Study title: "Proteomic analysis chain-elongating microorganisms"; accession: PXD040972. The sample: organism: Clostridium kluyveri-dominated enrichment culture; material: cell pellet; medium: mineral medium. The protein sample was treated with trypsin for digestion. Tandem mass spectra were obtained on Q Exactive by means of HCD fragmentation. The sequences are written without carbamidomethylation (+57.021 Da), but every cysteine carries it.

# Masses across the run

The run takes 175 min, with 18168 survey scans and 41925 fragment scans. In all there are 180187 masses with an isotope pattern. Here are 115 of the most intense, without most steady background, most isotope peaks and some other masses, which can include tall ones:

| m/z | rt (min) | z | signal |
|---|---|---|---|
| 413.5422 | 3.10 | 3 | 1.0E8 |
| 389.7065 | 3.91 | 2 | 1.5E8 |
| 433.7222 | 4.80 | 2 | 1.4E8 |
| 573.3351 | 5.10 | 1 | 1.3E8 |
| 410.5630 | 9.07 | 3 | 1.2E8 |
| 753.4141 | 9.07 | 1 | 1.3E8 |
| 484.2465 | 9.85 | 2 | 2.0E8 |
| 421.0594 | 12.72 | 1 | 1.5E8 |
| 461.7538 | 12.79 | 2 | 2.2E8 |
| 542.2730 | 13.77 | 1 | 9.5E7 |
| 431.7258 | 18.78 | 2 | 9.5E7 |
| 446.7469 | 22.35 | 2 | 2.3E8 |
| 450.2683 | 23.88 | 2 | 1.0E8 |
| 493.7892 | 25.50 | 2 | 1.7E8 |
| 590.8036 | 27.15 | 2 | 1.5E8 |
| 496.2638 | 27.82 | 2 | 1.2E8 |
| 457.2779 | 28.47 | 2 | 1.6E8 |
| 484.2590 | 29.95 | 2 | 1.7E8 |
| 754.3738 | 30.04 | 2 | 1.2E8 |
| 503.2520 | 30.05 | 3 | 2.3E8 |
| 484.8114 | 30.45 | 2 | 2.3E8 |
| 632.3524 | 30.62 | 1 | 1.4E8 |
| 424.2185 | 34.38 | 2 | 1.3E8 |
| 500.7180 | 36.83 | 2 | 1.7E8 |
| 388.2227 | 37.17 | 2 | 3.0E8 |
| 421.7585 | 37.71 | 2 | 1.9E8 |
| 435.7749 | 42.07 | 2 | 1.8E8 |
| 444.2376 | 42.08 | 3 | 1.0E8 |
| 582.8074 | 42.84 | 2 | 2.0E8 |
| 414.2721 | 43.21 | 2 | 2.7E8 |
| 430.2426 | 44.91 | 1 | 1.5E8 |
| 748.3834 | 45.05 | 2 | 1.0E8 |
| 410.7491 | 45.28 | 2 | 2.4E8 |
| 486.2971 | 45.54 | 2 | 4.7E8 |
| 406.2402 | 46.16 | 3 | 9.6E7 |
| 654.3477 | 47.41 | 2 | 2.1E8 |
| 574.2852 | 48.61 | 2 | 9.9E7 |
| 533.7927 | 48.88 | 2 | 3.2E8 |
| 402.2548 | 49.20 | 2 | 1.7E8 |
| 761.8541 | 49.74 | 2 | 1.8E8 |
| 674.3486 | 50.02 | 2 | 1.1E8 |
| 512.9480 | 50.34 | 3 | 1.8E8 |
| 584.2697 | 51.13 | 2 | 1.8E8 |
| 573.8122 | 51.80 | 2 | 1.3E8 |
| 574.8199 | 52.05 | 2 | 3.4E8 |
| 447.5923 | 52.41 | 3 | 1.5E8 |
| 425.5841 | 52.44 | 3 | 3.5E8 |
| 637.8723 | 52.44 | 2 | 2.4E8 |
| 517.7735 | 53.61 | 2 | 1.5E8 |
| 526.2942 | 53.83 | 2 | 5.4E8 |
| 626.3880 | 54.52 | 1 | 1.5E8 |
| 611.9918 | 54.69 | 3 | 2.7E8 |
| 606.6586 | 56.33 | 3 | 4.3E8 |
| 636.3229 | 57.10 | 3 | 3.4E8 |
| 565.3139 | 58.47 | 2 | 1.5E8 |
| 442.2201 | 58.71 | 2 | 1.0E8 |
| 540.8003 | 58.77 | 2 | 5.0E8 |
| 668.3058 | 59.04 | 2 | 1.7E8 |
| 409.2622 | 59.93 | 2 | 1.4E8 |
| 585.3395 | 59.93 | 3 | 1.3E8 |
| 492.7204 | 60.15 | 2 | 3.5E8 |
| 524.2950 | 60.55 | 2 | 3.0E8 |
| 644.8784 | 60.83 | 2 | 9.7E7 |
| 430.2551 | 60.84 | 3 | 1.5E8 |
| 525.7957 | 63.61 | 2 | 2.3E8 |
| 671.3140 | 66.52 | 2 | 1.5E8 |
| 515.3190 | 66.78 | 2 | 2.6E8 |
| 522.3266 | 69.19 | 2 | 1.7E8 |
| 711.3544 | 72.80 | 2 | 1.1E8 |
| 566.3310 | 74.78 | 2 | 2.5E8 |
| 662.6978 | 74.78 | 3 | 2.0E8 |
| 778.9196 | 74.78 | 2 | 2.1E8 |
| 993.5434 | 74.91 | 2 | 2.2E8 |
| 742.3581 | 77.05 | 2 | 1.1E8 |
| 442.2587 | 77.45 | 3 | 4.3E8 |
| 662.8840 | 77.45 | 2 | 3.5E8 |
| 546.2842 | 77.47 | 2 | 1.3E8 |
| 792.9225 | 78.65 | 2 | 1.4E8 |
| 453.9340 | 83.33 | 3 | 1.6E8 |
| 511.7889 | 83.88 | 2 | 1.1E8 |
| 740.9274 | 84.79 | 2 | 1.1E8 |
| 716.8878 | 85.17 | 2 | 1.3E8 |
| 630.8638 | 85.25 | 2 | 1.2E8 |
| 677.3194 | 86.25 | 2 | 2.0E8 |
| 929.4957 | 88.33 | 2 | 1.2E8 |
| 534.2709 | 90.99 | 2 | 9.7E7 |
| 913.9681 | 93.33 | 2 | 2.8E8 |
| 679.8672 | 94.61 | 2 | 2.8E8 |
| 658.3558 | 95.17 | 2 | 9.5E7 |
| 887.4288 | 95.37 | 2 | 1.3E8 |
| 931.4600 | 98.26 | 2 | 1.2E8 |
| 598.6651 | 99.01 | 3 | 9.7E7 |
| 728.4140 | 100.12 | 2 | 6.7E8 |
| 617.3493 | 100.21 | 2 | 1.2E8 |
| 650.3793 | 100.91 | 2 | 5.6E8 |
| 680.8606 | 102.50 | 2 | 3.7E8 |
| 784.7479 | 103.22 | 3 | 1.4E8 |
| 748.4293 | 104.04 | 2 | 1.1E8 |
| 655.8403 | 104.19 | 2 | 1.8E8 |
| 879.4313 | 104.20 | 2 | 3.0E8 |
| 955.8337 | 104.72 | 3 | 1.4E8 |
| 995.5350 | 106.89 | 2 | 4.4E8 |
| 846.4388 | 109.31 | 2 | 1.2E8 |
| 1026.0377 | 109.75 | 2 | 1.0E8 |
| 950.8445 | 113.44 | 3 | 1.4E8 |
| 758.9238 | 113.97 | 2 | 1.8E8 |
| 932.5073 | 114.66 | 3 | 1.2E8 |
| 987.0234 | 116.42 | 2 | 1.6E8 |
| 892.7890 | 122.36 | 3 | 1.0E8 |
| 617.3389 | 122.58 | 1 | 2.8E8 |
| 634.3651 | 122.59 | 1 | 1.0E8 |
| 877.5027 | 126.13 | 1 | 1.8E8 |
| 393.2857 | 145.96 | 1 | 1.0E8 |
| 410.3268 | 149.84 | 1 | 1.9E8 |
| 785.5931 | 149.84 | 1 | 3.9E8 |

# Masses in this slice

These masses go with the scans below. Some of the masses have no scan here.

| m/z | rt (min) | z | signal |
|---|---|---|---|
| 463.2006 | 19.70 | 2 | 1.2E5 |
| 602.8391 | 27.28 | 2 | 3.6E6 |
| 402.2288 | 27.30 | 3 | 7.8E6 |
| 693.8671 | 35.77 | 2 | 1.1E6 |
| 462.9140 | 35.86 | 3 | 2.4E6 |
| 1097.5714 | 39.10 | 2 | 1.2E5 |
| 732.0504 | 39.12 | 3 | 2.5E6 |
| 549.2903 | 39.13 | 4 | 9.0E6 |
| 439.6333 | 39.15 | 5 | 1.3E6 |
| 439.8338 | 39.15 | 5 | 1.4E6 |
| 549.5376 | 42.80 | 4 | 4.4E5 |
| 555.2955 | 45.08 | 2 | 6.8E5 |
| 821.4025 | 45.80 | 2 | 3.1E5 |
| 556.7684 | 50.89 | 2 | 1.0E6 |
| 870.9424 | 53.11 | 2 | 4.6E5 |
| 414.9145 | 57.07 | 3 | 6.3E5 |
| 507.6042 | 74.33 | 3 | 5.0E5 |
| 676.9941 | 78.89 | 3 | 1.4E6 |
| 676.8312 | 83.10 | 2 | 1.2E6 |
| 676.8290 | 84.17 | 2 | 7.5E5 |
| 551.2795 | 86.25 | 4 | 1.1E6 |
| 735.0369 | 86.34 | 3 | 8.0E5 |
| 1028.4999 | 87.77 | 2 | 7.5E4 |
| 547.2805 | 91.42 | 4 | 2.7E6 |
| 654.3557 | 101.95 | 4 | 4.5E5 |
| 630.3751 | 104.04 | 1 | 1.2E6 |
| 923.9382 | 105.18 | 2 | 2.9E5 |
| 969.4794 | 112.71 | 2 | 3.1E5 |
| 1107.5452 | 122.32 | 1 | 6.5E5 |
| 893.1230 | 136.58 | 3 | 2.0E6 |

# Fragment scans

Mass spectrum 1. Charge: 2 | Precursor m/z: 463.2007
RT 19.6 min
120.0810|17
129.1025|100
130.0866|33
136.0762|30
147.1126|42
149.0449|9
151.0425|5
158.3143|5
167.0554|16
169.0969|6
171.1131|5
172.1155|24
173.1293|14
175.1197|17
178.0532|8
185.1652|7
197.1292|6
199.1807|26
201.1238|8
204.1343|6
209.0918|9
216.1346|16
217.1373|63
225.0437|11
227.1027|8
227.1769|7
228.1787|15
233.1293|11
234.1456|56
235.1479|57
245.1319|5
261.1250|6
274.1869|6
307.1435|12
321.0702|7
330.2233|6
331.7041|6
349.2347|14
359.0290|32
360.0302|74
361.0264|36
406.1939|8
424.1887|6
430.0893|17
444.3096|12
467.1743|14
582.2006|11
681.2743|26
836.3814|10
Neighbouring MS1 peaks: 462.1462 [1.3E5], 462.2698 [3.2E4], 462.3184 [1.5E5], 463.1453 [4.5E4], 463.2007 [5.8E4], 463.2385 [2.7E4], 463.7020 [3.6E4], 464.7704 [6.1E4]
Fragment annotation: y1-H2O 129.1025, y1-NH3 130.0866, y1 147.1126, a2 217.1373, b2 245.1319, y2 307.1435, y3 467.1743, y4 582.2006, y5 681.2743
Assignment: MIVDCCK
Est. probability: 0.98
Alternative assignments: n/a

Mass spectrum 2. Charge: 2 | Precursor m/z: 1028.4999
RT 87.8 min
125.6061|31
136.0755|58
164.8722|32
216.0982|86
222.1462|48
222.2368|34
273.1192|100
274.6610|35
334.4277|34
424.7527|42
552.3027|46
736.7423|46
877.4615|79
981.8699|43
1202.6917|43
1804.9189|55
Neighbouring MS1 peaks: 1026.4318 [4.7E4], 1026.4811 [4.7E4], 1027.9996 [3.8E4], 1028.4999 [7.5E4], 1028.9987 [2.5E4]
Fragment annotation: immonium Y 136.0755, b2 216.0982, b3 273.1192, y4 552.3027, y7 877.4615
Assignment: NTGLYVQGTEDPEVEYIK at M+1
Est. probability: 0.60
Alternative assignments: n/a

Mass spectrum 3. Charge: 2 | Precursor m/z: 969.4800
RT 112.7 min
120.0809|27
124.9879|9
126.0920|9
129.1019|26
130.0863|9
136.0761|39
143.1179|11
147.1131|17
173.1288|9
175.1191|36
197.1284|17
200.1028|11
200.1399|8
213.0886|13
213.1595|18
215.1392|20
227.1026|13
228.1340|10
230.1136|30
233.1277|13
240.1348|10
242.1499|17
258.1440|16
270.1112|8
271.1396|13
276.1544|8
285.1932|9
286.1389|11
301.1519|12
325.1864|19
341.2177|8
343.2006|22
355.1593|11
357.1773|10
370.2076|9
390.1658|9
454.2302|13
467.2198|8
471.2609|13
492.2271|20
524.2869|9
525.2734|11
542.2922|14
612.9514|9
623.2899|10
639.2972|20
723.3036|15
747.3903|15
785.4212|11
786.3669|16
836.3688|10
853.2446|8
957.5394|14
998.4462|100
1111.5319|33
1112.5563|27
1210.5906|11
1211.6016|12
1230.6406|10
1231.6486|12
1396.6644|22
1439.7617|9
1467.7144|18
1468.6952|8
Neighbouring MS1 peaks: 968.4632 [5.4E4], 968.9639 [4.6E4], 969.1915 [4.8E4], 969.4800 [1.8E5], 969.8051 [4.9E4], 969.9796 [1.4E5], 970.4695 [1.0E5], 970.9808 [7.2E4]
Fragment annotation: immonium F 120.0809, y1-H2O 129.1019, y1-NH3 130.0863, y1 147.1131, IT-H2O internal 197.1284, QA internal 200.1028, PD internal 213.0886, VL internal 213.1595, IT internal 215.1392, TQ internal 230.1136, b3 242.1499, y2-H2O 258.1440, QAA internal 271.1396, y2 276.1544, ADV internal 286.1389, TQA internal 301.1519, b4-H2O 325.1864, b4 343.2006, AADV internal 357.1773, b5-NH3 454.2302, b5 471.2609, y4 492.2271, b6-H2O 524.2869, b6-NH3 525.2734, b6 542.2922, y5 639.2972, PDFFTD internal 723.3036, y6 786.3669, y8 998.4462, y9 1111.5319, y10 1210.5906, y10 isotope 1211.6016, y12 1396.6644, y13 1467.7144
Assignment: AGITQAADVLPDFFTDEK
Est. probability: 0.99
Alternative assignments: n/a

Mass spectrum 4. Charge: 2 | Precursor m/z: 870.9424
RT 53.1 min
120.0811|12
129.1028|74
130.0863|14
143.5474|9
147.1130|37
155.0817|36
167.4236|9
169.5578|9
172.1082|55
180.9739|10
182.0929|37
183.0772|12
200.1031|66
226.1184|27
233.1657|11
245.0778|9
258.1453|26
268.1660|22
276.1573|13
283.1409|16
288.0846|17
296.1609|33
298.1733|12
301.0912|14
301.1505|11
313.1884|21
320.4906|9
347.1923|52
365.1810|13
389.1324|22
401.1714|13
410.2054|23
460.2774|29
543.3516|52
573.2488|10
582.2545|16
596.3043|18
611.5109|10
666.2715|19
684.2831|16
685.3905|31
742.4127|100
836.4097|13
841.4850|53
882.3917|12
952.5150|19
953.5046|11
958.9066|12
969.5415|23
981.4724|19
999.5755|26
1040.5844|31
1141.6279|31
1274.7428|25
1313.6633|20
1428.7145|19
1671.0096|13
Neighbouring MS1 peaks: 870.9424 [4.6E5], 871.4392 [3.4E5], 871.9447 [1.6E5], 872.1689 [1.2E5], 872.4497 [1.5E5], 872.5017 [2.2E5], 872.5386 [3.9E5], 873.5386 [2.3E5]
Fragment annotation: y1-H2O 129.1028, y1-NH3 130.0863, y1 147.1130, GP internal 155.0817, a2 172.1082, b2-H2O 182.0929, b2-NH3 183.0772, b2 200.1031, PQ internal 226.1184, y2-H2O 258.1453, y2 276.1573, GPQ internal 283.1409, DGD internal 288.0846, b3-NH3 296.1609, TAQ internal 301.1505, b3 313.1884, y3 347.1923, DGDT internal 389.1324, IDGD internal 401.1714, b4-H2O 410.2054, y4 460.2774, b6-H2O 582.2545, b7-NH3 684.2831, y6 685.3905, y7 742.4127, y8 841.4850, b9-H2O 882.3917, y9-NH3 952.5150, y9 969.5415, b10-H2O 981.4724, y10 1040.5844, y11 1141.6279, y13 1313.6633, y14 1428.7145
Assignment: QAIDGDTAQVGPQIAEK
Est. probability: 0.99
Alternative assignments: n/a

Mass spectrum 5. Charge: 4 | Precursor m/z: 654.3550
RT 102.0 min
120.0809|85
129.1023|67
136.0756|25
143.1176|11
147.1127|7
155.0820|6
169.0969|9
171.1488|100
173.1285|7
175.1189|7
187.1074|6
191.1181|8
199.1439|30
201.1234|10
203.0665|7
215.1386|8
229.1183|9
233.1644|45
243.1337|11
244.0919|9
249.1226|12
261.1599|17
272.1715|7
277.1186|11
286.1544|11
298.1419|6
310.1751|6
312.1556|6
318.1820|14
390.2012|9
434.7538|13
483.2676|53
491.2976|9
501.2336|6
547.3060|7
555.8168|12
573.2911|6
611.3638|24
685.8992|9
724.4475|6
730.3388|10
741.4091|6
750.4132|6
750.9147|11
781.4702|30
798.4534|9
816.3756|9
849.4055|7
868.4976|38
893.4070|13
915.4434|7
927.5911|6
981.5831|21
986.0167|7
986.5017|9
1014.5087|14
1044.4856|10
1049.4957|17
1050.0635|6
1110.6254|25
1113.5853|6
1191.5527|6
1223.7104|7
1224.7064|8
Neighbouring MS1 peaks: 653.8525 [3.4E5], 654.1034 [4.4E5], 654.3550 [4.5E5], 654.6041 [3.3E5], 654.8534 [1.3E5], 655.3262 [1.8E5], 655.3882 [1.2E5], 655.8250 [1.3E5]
Fragment annotation: immonium F 120.0809, a2 171.1488, SL-CO internal 173.1285, y1 175.1189, b2 199.1439, SL internal 201.1234, DS internal 203.0665, IE-CO internal 215.1386, EV internal 229.1183, IE internal 243.1337, EN internal 244.0919, EF-CO internal 249.1226, y7 3+ 261.1599, y2 272.1715, EF internal 277.1186, EFI internal 390.2012, y8 2+ 434.7538, y4 483.2676, y9 2+ 491.2976, KENE internal 501.2336, y10-NH3 2+ 547.3060, y10 2+ 555.8168, y5 611.3638, y12 2+ 685.8992, y6 724.4475, y13-H2O 2+ 741.4091, y13 2+ 750.4132, y13 2+ isotope 750.9147, y7 781.4702, y8 868.4976, y9 981.5831, y17 2+ 986.0167, b9 1014.5087, y18 2+ 1050.0635, y10 1110.6254, b10 1113.5853, y11 1223.7104, y11 isotope 1224.7064
Assignment: VVDSLKENEVEFIELSGIKPNPR at M+2
Est. probability: 0.99
Alternative assignments: n/a

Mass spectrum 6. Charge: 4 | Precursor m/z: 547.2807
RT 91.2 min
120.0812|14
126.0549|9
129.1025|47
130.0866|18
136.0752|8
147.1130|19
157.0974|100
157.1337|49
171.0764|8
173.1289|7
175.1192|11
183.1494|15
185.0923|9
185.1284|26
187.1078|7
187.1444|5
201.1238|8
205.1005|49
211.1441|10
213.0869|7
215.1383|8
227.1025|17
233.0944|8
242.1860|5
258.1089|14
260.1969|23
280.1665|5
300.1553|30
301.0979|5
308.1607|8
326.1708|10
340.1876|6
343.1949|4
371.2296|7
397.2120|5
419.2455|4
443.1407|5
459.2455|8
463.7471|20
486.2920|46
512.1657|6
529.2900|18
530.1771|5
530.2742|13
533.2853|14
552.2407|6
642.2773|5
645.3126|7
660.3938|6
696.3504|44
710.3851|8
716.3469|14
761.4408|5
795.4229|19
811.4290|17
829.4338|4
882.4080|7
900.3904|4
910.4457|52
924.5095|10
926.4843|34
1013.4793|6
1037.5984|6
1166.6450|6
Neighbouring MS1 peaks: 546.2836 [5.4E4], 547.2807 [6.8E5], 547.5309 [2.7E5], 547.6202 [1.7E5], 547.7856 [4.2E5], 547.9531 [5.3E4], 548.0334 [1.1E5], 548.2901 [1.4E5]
Fragment annotation: y1-H2O 129.1025, y1-NH3 130.0866, y1 147.1130, a2 205.1005, b2 233.0944, y2-H2O 242.1860, y2 260.1969, PEI internal 340.1876, y3-H2O 371.2296, y7-H2O 2+ 397.2120, y4 486.2920, y6 710.3851, y7 811.4290, y8 924.5095, y9 1037.5984, y10 1166.6450
Assignment: TMQSEDSLKELLTSHPEIK
Est. probability: 0.99
Alternative assignments: n/a
Probable co-eluting peptide: ALDVYNMLR (2+), giving y1 175.1192, b2 185.1284, b3 300.1553, y3 419.2455, y4 533.2853, y5 696.3504, y6 795.4229, y7 910.4457

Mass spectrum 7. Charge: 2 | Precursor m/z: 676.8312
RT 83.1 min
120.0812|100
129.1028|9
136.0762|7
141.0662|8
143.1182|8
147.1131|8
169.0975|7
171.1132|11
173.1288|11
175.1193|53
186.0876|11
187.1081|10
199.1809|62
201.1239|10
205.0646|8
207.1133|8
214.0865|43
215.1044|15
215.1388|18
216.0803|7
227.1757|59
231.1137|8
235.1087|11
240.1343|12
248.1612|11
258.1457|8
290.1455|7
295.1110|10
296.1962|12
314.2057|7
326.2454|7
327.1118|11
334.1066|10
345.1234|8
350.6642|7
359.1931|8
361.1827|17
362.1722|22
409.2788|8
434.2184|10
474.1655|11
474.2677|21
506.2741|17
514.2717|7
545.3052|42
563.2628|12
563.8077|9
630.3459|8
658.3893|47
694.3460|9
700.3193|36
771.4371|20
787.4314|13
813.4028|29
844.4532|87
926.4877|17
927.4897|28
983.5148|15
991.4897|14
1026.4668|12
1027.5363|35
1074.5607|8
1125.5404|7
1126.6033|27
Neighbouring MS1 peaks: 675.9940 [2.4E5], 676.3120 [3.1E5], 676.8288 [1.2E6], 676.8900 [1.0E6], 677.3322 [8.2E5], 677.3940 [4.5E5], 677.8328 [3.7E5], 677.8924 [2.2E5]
Fragment annotation: immonium F 120.0812, y1 175.1193, a2 187.1081, b2 215.1044, y2 290.1455, M[Oxidation]GE internal 334.1066, y3 361.1827, b3 362.1722, y4 474.2677, y5 545.3052, y6 658.3893, y7 787.4314, y8 844.4532, y9-CH4SO 927.4897, y9 991.4897, y10-CH4SO 1074.5607
Assignment: VDFM[Oxidation]GEIALADR
Est. probability: 0.99
Alternative assignments: n/a
Probable co-eluting peptide: ILVTLLHEMQR (2+), giving b2 227.1757, b3 326.2454, y3 434.2184, y4 563.2628, y5 700.3193, y6 813.4028, y7 926.4877, y8 1027.5363, y9 1126.6033

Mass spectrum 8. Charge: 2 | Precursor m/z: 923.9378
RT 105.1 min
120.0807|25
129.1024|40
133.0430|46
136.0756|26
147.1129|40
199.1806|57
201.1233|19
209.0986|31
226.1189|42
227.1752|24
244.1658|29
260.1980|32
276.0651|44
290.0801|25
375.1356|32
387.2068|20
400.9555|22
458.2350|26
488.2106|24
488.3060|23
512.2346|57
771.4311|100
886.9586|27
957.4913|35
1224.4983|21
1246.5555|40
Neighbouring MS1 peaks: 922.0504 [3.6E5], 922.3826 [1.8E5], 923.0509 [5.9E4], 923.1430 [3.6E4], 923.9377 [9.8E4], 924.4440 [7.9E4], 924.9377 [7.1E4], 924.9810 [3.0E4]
Fragment annotation: y1-H2O 129.1024, immonium C(cam) 133.0430, y1 147.1129, a2 199.1806, b2 227.1752, y2 260.1980, CD internal 276.0651, CE internal 290.0801, CDV internal 375.1356, b3 387.2068, y4 488.3060, PGEID internal 512.2346, y7 771.4311, y8 957.4913, y10 1246.5555
Assignment: ILCDVCEWPGEIDLK
Est. probability: 0.99
Alternative assignments: n/a

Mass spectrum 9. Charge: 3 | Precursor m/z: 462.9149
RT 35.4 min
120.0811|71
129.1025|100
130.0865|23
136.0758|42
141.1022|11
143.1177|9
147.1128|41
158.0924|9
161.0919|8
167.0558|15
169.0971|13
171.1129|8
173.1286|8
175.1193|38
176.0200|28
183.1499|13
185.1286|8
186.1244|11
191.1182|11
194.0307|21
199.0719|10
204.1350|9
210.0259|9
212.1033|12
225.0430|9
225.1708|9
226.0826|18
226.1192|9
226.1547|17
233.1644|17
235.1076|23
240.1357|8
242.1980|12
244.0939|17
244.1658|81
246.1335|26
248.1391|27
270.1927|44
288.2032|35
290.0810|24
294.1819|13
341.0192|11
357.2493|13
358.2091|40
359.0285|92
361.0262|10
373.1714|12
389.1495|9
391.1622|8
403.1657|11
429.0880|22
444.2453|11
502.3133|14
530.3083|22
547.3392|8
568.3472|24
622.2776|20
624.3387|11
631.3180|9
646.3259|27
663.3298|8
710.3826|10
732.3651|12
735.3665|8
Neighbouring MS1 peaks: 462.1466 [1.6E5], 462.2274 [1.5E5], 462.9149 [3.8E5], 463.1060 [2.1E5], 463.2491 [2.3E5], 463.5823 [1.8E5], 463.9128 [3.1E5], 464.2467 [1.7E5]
Fragment annotation: y1-H2O 129.1025, y1-NH3 130.0865, y1 147.1128, y2-H2O 226.1547, y2 244.1658, y3 357.2493, b4 444.2453, b6-H2O 624.3387, y5 646.3259
Assignment: VKDTPTVCEIPK
Est. probability: 0.90
Alternative assignments: n/a

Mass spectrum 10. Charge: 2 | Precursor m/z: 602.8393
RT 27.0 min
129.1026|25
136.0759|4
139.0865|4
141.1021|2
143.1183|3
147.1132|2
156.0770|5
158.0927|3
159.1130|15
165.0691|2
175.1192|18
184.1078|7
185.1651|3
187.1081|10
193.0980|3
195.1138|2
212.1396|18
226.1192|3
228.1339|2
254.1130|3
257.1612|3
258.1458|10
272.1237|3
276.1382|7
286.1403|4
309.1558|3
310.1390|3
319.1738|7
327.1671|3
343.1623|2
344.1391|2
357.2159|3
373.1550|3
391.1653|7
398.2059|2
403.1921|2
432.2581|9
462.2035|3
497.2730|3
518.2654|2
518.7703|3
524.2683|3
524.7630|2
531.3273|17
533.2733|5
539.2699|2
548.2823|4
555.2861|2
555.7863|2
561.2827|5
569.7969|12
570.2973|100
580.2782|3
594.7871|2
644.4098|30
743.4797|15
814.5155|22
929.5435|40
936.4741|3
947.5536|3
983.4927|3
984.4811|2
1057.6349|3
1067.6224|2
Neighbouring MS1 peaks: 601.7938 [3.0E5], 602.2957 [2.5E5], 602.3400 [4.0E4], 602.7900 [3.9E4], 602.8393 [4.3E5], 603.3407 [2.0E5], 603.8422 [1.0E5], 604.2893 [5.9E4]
Fragment annotation: y1-NH3 158.0927, y1 175.1192, b2-CH4SO 212.1396, y2-NH3 257.1612, VSA internal 258.1458, b2 276.1382, DAV internal 286.1403, b3-CH4SO 327.1671, VSAV internal 357.2159, b3-H2O 373.1550, b3 391.1653, b4-CH4SO 398.2059, y4 432.2581, b4 462.2035, b5-CH4SO 497.2730, y5 531.3273, y6 644.4098, y7 743.4797, y8 814.5155, y9 929.5435, y10 1057.6349
Assignment: M[Oxidation]KDAVIVSAVR
Est. probability: 0.99
Alternative assignments: n/a

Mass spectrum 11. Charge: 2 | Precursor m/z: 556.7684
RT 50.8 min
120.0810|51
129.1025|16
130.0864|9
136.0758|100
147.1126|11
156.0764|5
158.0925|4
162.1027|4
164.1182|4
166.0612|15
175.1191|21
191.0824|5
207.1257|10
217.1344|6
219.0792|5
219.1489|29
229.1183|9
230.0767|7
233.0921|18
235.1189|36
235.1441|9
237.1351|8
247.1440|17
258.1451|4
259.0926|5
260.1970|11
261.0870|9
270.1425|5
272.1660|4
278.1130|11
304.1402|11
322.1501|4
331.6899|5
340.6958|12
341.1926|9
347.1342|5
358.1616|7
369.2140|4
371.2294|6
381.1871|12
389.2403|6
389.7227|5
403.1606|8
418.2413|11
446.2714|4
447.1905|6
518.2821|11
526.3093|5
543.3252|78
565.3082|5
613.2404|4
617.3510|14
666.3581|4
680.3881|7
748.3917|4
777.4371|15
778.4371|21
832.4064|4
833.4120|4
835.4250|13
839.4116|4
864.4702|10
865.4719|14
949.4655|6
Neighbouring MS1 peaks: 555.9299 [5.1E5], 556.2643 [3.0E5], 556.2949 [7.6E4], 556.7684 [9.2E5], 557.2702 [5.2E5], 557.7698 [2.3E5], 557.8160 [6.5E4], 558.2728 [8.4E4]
Fragment annotation: y1-H2O 129.1025, y1-NH3 130.0864, immonium Y 136.0758, y1 147.1126, y2 260.1970, b2-NH3 261.0870, b2 278.1130, b3-H2O 347.1342, VEE internal 358.1616, y3-H2O 371.2294, y3 389.2403, SMVE internal 447.1905, y4 518.2821, y5 617.3510, y6 748.3917, y7 835.4250, y8 949.4655
Assignment: YNSMVEELK
Est. probability: 0.99
Alternative assignments: n/a

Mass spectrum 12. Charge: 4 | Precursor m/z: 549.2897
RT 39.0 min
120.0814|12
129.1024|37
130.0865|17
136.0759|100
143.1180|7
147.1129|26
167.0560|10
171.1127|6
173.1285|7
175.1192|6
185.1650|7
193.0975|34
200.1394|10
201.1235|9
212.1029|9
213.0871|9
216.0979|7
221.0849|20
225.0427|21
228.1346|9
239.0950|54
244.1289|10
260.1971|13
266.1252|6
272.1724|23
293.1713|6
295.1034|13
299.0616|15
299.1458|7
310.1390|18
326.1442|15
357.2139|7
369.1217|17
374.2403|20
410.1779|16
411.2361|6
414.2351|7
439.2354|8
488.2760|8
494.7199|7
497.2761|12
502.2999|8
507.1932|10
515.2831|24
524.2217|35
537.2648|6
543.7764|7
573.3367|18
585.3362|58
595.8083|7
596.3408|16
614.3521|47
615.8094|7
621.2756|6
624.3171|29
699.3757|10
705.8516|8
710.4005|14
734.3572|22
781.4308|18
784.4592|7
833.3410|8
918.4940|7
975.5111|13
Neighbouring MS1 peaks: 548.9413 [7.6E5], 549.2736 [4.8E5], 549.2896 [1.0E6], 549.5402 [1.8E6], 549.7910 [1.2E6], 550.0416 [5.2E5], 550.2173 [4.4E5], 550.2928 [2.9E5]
Fragment annotation: y1-H2O 129.1024, y1-NH3 130.0865, immonium Y 136.0759, VA-CO internal 143.1180, y1 147.1129, VA internal 171.1127, TV-CO internal 173.1285, NL-CO internal 200.1394, TV internal 201.1235, SQ internal 216.0979, NL internal 228.1346, b2 244.1289, y2 260.1971, GHA internal 266.1252, y3-NH3 357.2139, y3 374.2403, b5-H2O 497.2761, y4 502.2999, b5 515.2831, y10-NH3 2+ 543.7764, y5 573.3367, y11 2+ 595.8083, b6-H2O 596.3408, b6 614.3521, y12-NH3 2+ 615.8094, y12 2+ 624.3171, y13 2+ 705.8516, y6 710.4005, y14 2+ 734.3572, y7 781.4308, b8 784.4592, y8 918.4940, y9 975.5111
Assignment: DKTVAVLGYGSQGHAHAQNLK
Est. probability: 0.99
Alternative assignments: n/a
Probable co-eluting peptide: GSHQNPPDLNPNNLK (3+), giving b4 410.1779, b5 524.2217, y5 585.3362, b6 621.2756, y6 699.3757

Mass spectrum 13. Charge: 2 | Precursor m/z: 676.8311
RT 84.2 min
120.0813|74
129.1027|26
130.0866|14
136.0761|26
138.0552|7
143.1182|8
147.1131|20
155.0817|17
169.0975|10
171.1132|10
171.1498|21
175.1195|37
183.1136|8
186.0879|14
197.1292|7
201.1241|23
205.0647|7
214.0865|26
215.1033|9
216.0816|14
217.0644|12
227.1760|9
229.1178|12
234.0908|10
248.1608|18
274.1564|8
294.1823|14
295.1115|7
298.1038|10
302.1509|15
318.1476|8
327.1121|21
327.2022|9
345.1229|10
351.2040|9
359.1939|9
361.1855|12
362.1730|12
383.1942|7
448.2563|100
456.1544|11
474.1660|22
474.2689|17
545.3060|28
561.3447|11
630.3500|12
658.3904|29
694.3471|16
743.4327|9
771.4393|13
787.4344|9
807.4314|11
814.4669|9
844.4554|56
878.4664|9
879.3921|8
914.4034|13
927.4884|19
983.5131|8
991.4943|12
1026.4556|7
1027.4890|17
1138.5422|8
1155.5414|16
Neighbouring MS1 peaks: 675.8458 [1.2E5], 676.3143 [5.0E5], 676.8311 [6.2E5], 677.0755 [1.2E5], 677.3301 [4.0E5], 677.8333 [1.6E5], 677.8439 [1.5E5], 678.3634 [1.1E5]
The same precursor as scan 7. Recurring here: scan 7's y1, y3, y4, y5, y6, y7, y8 and y9.
Fragment annotation: immonium F 120.0813, y1 175.1195, b2 215.1033, y3 361.1855, b3 362.1730, y4 474.2689, y5 545.3060, y6 658.3904, y7 787.4344, y8 844.4554, b8 879.3921, y9-CH4SO 927.4884, y9 991.4943
Assignment: VDFM[Oxidation]GEIALADR
Est. probability: 0.99
Alternative assignments: n/a

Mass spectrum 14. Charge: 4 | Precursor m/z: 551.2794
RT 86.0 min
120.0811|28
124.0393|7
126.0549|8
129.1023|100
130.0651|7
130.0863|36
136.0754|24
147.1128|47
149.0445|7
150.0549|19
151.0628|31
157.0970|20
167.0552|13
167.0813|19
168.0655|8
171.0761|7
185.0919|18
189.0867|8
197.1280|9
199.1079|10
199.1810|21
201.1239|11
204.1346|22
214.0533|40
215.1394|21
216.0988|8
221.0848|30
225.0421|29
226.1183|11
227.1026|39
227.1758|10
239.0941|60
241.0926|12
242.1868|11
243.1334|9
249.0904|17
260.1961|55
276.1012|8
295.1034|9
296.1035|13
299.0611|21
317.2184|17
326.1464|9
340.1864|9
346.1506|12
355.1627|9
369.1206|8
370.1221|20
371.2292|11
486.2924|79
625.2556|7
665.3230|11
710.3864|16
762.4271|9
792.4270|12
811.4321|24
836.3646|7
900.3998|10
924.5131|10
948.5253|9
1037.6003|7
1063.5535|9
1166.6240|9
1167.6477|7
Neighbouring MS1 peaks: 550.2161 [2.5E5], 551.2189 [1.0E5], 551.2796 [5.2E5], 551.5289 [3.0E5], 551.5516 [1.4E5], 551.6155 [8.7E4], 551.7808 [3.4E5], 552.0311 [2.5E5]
Relative to scan 6, this peptide measures about 15.99 Da heavier. Recurring here: that scan's y1, y2, y4, y6, y7, y8 and y9. Moved by the same mass: that scan's b2 to 249.0904.
Fragment annotation: y1-H2O 129.1023, y1-NH3 130.0863, y1 147.1128, b2-CH4SO 185.0919, y2-H2O 242.1868, b2 249.0904, y2 260.1961, TSH internal 326.1464, PEI internal 340.1864, y3-H2O 371.2292, y4 486.2924, y6 710.3864, y7 811.4321, y8 924.5131, y9 1037.6003
Assignment: TM[Oxidation]QSEDSLKELLTSHPEIK
Est. probability: 0.99
Alternative assignments: n/a

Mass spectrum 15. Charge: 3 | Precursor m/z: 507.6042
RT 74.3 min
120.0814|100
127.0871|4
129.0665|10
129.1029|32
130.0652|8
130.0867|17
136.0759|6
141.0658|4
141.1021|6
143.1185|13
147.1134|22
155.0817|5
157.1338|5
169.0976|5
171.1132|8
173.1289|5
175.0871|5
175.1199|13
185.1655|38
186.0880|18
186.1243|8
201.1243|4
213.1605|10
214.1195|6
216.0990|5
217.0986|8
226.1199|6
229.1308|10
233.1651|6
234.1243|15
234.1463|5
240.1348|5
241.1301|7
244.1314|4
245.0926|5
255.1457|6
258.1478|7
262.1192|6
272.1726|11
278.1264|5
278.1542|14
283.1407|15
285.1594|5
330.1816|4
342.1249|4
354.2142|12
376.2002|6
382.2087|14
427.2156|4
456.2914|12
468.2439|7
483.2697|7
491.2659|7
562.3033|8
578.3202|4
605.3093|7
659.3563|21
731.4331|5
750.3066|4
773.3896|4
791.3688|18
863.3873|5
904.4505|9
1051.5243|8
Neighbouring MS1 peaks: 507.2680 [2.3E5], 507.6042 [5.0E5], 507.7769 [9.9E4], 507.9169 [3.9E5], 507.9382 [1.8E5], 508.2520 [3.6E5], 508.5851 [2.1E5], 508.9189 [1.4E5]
Fragment annotation: immonium F 120.0814, y1-H2O 129.1029, y1-NH3 130.0867, y1 147.1134, a2 185.1655, GAG internal 186.0880, b2 213.1605, y2 234.1463, y4 468.2439, y5 605.3093, y7 791.3688, y8 904.4505, y9 1051.5243
Assignment: VIGAGAFIGEHSFSK at M+1
Est. probability: 0.99
Alternative assignments: n/a

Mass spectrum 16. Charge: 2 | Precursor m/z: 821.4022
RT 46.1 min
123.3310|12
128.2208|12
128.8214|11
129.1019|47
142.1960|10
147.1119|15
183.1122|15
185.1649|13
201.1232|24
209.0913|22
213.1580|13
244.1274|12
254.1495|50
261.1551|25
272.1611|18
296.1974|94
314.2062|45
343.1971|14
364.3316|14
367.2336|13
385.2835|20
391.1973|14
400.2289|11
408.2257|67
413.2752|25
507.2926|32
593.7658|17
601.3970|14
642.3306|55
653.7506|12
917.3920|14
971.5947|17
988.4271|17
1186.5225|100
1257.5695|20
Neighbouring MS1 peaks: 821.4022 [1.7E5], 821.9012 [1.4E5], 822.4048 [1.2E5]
Fragment annotation: b3-H2O 254.1495, b3 272.1611, SLL-H2O internal 296.1974, SLL internal 314.2062, b4-H2O 367.2336, y3 400.2289, y10 2+ 593.7658, y5 642.3306, y7 917.3920, y8 988.4271, y10 1186.5225, y11 1257.5695
Assignment: ASLLAPTACN[Deamidated]NQPQR
Est. probability: 0.95
Alternative assignments: n/a

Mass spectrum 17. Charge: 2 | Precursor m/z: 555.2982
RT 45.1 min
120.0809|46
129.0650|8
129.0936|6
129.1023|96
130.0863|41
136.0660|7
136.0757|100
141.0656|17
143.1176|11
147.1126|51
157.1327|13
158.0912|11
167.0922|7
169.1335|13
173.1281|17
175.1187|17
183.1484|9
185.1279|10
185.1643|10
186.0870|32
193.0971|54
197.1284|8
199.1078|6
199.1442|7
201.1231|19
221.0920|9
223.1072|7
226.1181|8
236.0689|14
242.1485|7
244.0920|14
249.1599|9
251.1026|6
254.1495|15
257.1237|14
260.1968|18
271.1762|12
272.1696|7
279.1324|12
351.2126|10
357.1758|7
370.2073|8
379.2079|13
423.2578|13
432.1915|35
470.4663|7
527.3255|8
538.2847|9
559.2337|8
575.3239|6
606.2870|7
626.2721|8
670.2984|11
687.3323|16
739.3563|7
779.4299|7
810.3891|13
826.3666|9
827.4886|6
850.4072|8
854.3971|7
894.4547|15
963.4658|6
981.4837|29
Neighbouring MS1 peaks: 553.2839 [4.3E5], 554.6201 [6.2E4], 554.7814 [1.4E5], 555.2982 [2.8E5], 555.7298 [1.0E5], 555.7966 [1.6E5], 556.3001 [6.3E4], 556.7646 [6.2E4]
Fragment annotation: y1-H2O 129.1023, y1-NH3 130.0863, immonium Y 136.0757, y1 147.1126, b2-NH3 199.1078, y2 260.1968, DLQ internal 357.1758, y3 423.2578, y4 538.2847, b6-NH3 670.2984, b6 687.3323, y6 779.4299, b7 850.4072, y7 894.4547, b8 963.4658, y8 981.4837
Assignment: KSDLQDYLK
Est. probability: 0.90
Alternative assignments: n/a

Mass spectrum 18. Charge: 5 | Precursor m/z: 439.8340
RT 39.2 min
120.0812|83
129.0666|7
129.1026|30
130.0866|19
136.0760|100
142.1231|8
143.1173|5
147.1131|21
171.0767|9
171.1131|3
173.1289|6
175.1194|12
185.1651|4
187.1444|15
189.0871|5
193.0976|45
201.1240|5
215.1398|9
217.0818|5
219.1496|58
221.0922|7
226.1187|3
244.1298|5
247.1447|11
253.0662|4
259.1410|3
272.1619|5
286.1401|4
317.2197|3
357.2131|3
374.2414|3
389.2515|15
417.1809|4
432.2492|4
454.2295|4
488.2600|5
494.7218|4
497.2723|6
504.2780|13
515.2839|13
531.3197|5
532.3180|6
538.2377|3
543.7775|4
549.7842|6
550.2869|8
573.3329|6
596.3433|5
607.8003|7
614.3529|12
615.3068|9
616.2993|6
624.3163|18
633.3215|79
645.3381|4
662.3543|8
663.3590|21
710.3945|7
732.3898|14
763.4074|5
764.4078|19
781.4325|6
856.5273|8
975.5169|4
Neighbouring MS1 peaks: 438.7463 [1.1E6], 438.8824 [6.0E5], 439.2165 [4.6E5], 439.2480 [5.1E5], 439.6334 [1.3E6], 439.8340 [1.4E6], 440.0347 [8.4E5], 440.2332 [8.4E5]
Fragment annotation: y1-H2O 129.1026, y1-NH3 130.0866, immonium Y 136.0760, y1 147.1131, b2-H2O 226.1187, b2 244.1298, TVA internal 272.1619, y3-NH3 357.2131, y3 374.2414, y9 2+ 488.2600, b5-H2O 497.2723, b5 515.2839, y10-NH3 2+ 543.7775, y5 573.3329, b6-H2O 596.3433, b6 614.3529, y12-H2O 2+ 615.3068, y12 2+ 624.3163, y6 710.3945, y7-NH3 764.4078, y7 781.4325, y9 975.5169
Assignment: DKTVAVLGYGSQGHAHAQNLK at M+1
Est. probability: 0.99
Alternative assignments: n/a

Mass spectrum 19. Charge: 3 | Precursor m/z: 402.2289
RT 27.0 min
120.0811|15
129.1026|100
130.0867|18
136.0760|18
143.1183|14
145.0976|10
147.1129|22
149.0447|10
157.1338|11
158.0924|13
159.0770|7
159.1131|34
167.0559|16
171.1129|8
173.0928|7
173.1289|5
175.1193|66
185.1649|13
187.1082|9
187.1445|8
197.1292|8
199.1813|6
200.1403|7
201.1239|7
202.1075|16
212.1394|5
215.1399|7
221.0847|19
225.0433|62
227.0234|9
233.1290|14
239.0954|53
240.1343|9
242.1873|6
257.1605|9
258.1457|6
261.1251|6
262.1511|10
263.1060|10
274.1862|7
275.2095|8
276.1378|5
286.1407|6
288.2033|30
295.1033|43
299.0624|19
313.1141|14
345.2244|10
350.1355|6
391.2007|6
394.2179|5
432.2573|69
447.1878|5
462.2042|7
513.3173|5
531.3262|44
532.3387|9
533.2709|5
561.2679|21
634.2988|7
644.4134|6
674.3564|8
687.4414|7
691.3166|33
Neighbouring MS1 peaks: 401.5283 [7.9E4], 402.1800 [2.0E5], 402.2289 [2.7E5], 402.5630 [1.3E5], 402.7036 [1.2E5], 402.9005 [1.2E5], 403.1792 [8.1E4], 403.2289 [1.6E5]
Same neutral mass as scan 10, in a different charge state and at about the same time. Recurring here: scan 10's b2, b4, y1, y4, y5 and y6.
Fragment annotation: y1-NH3 158.0924, y1 175.1193, b2-CH4SO 212.1394, VSA-H2O internal 240.1343, y2-NH3 257.1605, VSA internal 258.1457, y2 274.1862, b2 276.1378, DAV internal 286.1407, y3 345.2244, y4 432.2573, b4 462.2042, y5-H2O 513.3173, y5 531.3262, b5 561.2679, y6 644.4134, b6 674.3564
Assignment: M[Oxidation]KDAVIVSAVR
Est. probability: 0.99
Alternative assignments: n/a

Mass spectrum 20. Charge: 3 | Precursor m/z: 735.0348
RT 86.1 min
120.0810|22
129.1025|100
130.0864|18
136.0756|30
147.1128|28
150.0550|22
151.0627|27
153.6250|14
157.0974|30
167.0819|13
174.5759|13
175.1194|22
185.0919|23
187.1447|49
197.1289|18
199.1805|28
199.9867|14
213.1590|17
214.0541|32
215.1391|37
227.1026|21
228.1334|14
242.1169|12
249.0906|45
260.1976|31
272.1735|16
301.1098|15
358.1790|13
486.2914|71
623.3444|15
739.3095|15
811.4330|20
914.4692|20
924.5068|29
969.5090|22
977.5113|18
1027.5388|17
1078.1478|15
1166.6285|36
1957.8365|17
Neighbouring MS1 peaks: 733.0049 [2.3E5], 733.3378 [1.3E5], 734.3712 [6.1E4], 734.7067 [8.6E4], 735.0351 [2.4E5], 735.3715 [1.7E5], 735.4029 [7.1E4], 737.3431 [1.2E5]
Fragment annotation: y1-H2O 129.1025, y1-NH3 130.0864, y1 147.1128, b2-CH4SO 185.0919, b2 249.0906, y2 260.1976, y4 486.2914, y5 623.3444, y7 811.4330, y8 924.5068, y17 2+ 977.5113, y10 1166.6285
Assignment: TM[Oxidation]QSEDSLKELLTSHPEIK at M+1
Est. probability: 0.90
Alternative assignments: n/a

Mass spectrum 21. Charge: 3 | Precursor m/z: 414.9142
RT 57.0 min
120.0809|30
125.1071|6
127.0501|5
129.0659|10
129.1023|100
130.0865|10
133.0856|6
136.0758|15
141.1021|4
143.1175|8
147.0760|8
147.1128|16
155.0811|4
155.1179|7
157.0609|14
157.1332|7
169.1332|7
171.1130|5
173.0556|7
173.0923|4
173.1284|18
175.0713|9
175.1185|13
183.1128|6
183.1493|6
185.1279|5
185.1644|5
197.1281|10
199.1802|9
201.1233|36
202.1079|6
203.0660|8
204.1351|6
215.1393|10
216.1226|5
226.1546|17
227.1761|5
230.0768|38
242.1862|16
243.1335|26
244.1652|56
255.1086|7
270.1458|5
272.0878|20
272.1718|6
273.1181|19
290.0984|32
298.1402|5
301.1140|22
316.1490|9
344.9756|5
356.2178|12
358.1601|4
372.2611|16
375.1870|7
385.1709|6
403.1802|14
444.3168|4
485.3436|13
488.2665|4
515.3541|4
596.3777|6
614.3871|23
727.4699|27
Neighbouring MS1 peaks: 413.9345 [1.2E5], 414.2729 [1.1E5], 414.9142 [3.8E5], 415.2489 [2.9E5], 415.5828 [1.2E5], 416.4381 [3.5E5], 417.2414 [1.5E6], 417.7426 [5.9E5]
Fragment annotation: y1-H2O 129.1023, y1-NH3 130.0865, y1 147.1128, a2 173.1284, b2-H2O 183.1128, b2 201.1233, y2-H2O 226.1546, y2 244.1652, b3-H2O 270.1458, SSD-H2O internal 272.0878, SSD internal 290.0984, SDI-H2O internal 298.1402, SDI internal 316.1490, ILE internal 356.2178, y3 372.2611, a4 375.1870, b4-H2O 385.1709, b4 403.1802, y4 485.3436, y5-H2O 596.3777, y5 614.3871, y6 727.4699
Assignment: LSSDILEIKPK
Est. probability: 0.99
Alternative assignments: n/a

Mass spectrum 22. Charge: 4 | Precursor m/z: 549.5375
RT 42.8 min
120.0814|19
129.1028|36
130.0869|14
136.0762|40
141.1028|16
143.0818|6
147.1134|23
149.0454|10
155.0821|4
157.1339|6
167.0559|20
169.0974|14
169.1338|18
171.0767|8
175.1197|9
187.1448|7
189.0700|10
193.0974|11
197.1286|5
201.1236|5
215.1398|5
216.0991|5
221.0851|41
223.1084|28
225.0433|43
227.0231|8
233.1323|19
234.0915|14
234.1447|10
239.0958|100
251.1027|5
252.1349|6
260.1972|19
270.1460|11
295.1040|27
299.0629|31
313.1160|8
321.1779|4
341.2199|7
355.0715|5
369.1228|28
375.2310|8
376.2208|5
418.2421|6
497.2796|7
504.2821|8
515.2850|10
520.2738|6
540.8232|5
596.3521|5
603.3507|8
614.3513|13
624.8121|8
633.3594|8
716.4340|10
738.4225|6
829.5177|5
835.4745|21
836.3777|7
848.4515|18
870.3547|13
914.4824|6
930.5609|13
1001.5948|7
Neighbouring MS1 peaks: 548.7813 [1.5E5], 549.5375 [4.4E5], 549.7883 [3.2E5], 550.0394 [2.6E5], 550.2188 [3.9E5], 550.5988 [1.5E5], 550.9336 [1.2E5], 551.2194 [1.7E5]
Relative to scan 12, this peptide measures about 0.99 Da heavier. Recurring here: scan 12's b5, b6, y1 and y2. Moved by the same mass, divided by the ion's charge: scan 12's y3 to 375.2310, y12 2+ to 624.8121.
Fragment annotation: y1-H2O 129.1028, y1-NH3 130.0869, immonium Y 136.0762, y1 147.1134, y2 260.1972, y3 375.2310, b5-H2O 497.2796, b5 515.2850, b6-H2O 596.3521, b6 614.3513, y12 2+ 624.8121
Assignment: DKTVAVLGYGSQGHAHAQN[Deamidated]LK
Est. probability: 0.75
Alternative assignments: n/a

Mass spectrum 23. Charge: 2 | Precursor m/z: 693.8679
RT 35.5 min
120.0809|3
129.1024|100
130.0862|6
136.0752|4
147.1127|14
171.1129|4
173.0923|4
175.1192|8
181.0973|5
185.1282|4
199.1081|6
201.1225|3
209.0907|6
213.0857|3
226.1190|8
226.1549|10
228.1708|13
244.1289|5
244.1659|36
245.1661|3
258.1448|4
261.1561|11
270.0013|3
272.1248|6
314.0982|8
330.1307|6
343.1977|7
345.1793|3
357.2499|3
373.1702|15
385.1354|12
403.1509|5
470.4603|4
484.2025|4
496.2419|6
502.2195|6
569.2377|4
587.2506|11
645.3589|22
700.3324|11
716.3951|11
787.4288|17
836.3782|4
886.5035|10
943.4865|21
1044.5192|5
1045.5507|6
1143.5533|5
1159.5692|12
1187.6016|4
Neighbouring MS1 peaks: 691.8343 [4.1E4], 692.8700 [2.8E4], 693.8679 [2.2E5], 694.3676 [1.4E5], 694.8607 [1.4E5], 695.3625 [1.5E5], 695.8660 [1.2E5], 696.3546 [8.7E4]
The same neutral mass as scan 9, in a different charge state and at about the same time. The peaks in common include that scan's y1, y2 and y3.
Fragment annotation: y1-H2O 129.1024, y1-NH3 130.0862, y1 147.1127, y2-H2O 226.1549, b2 228.1708, y2 244.1659, b3 343.1977, KDT internal 345.1793, y3 357.2499, PTVCE internal 587.2506, PTVCEI internal 700.3324, y8 943.4865, y10 1159.5692
Assignment: VKDTPTVCEIPK
Est. probability: 0.99
Alternative assignments: n/a

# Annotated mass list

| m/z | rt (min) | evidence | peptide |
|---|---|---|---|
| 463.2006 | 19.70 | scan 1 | MIVDCCK |
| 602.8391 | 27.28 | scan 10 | M[Oxidation]KDAVIVSAVR |
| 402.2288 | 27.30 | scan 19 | M[Oxidation]KDAVIVSAVR |
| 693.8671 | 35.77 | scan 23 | VKDTPTVCEIPK |
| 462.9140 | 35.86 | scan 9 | VKDTPTVCEIPK |
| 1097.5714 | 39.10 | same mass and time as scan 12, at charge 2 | DKTVAVLGYGSQGHAHAQNLK |
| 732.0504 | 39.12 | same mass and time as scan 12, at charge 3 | DKTVAVLGYGSQGHAHAQNLK |
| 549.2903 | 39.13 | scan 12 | DKTVAVLGYGSQGHAHAQNLK |
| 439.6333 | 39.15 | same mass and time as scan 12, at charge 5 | DKTVAVLGYGSQGHAHAQNLK |
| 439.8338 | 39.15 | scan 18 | DKTVAVLGYGSQGHAHAQNLK at M+1 |
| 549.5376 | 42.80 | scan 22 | DKTVAVLGYGSQGHAHAQN[Deamidated]LK (uncertain) |
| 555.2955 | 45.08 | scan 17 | KSDLQDYLK |
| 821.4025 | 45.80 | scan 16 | ASLLAPTACN[Deamidated]NQPQR |
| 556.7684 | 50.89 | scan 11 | YNSMVEELK |
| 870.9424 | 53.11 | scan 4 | QAIDGDTAQVGPQIAEK |
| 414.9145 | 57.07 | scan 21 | LSSDILEIKPK |
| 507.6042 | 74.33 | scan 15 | VIGAGAFIGEHSFSK at M+1 |
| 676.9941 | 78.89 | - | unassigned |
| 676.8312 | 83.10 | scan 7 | VDFM[Oxidation]GEIALADR |
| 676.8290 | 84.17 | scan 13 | VDFM[Oxidation]GEIALADR |
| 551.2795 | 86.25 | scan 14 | TM[Oxidation]QSEDSLKELLTSHPEIK |
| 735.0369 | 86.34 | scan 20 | TM[Oxidation]QSEDSLKELLTSHPEIK at M+1 |
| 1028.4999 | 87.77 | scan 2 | NTGLYVQGTEDPEVEYIK at M+1 (uncertain) |
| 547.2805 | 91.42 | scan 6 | TMQSEDSLKELLTSHPEIK |
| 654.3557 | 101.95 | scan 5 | VVDSLKENEVEFIELSGIKPNPR at M+2 |
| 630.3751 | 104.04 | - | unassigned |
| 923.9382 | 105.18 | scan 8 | ILCDVCEWPGEIDLK |
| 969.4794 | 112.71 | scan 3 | AGITQAADVLPDFFTDEK |
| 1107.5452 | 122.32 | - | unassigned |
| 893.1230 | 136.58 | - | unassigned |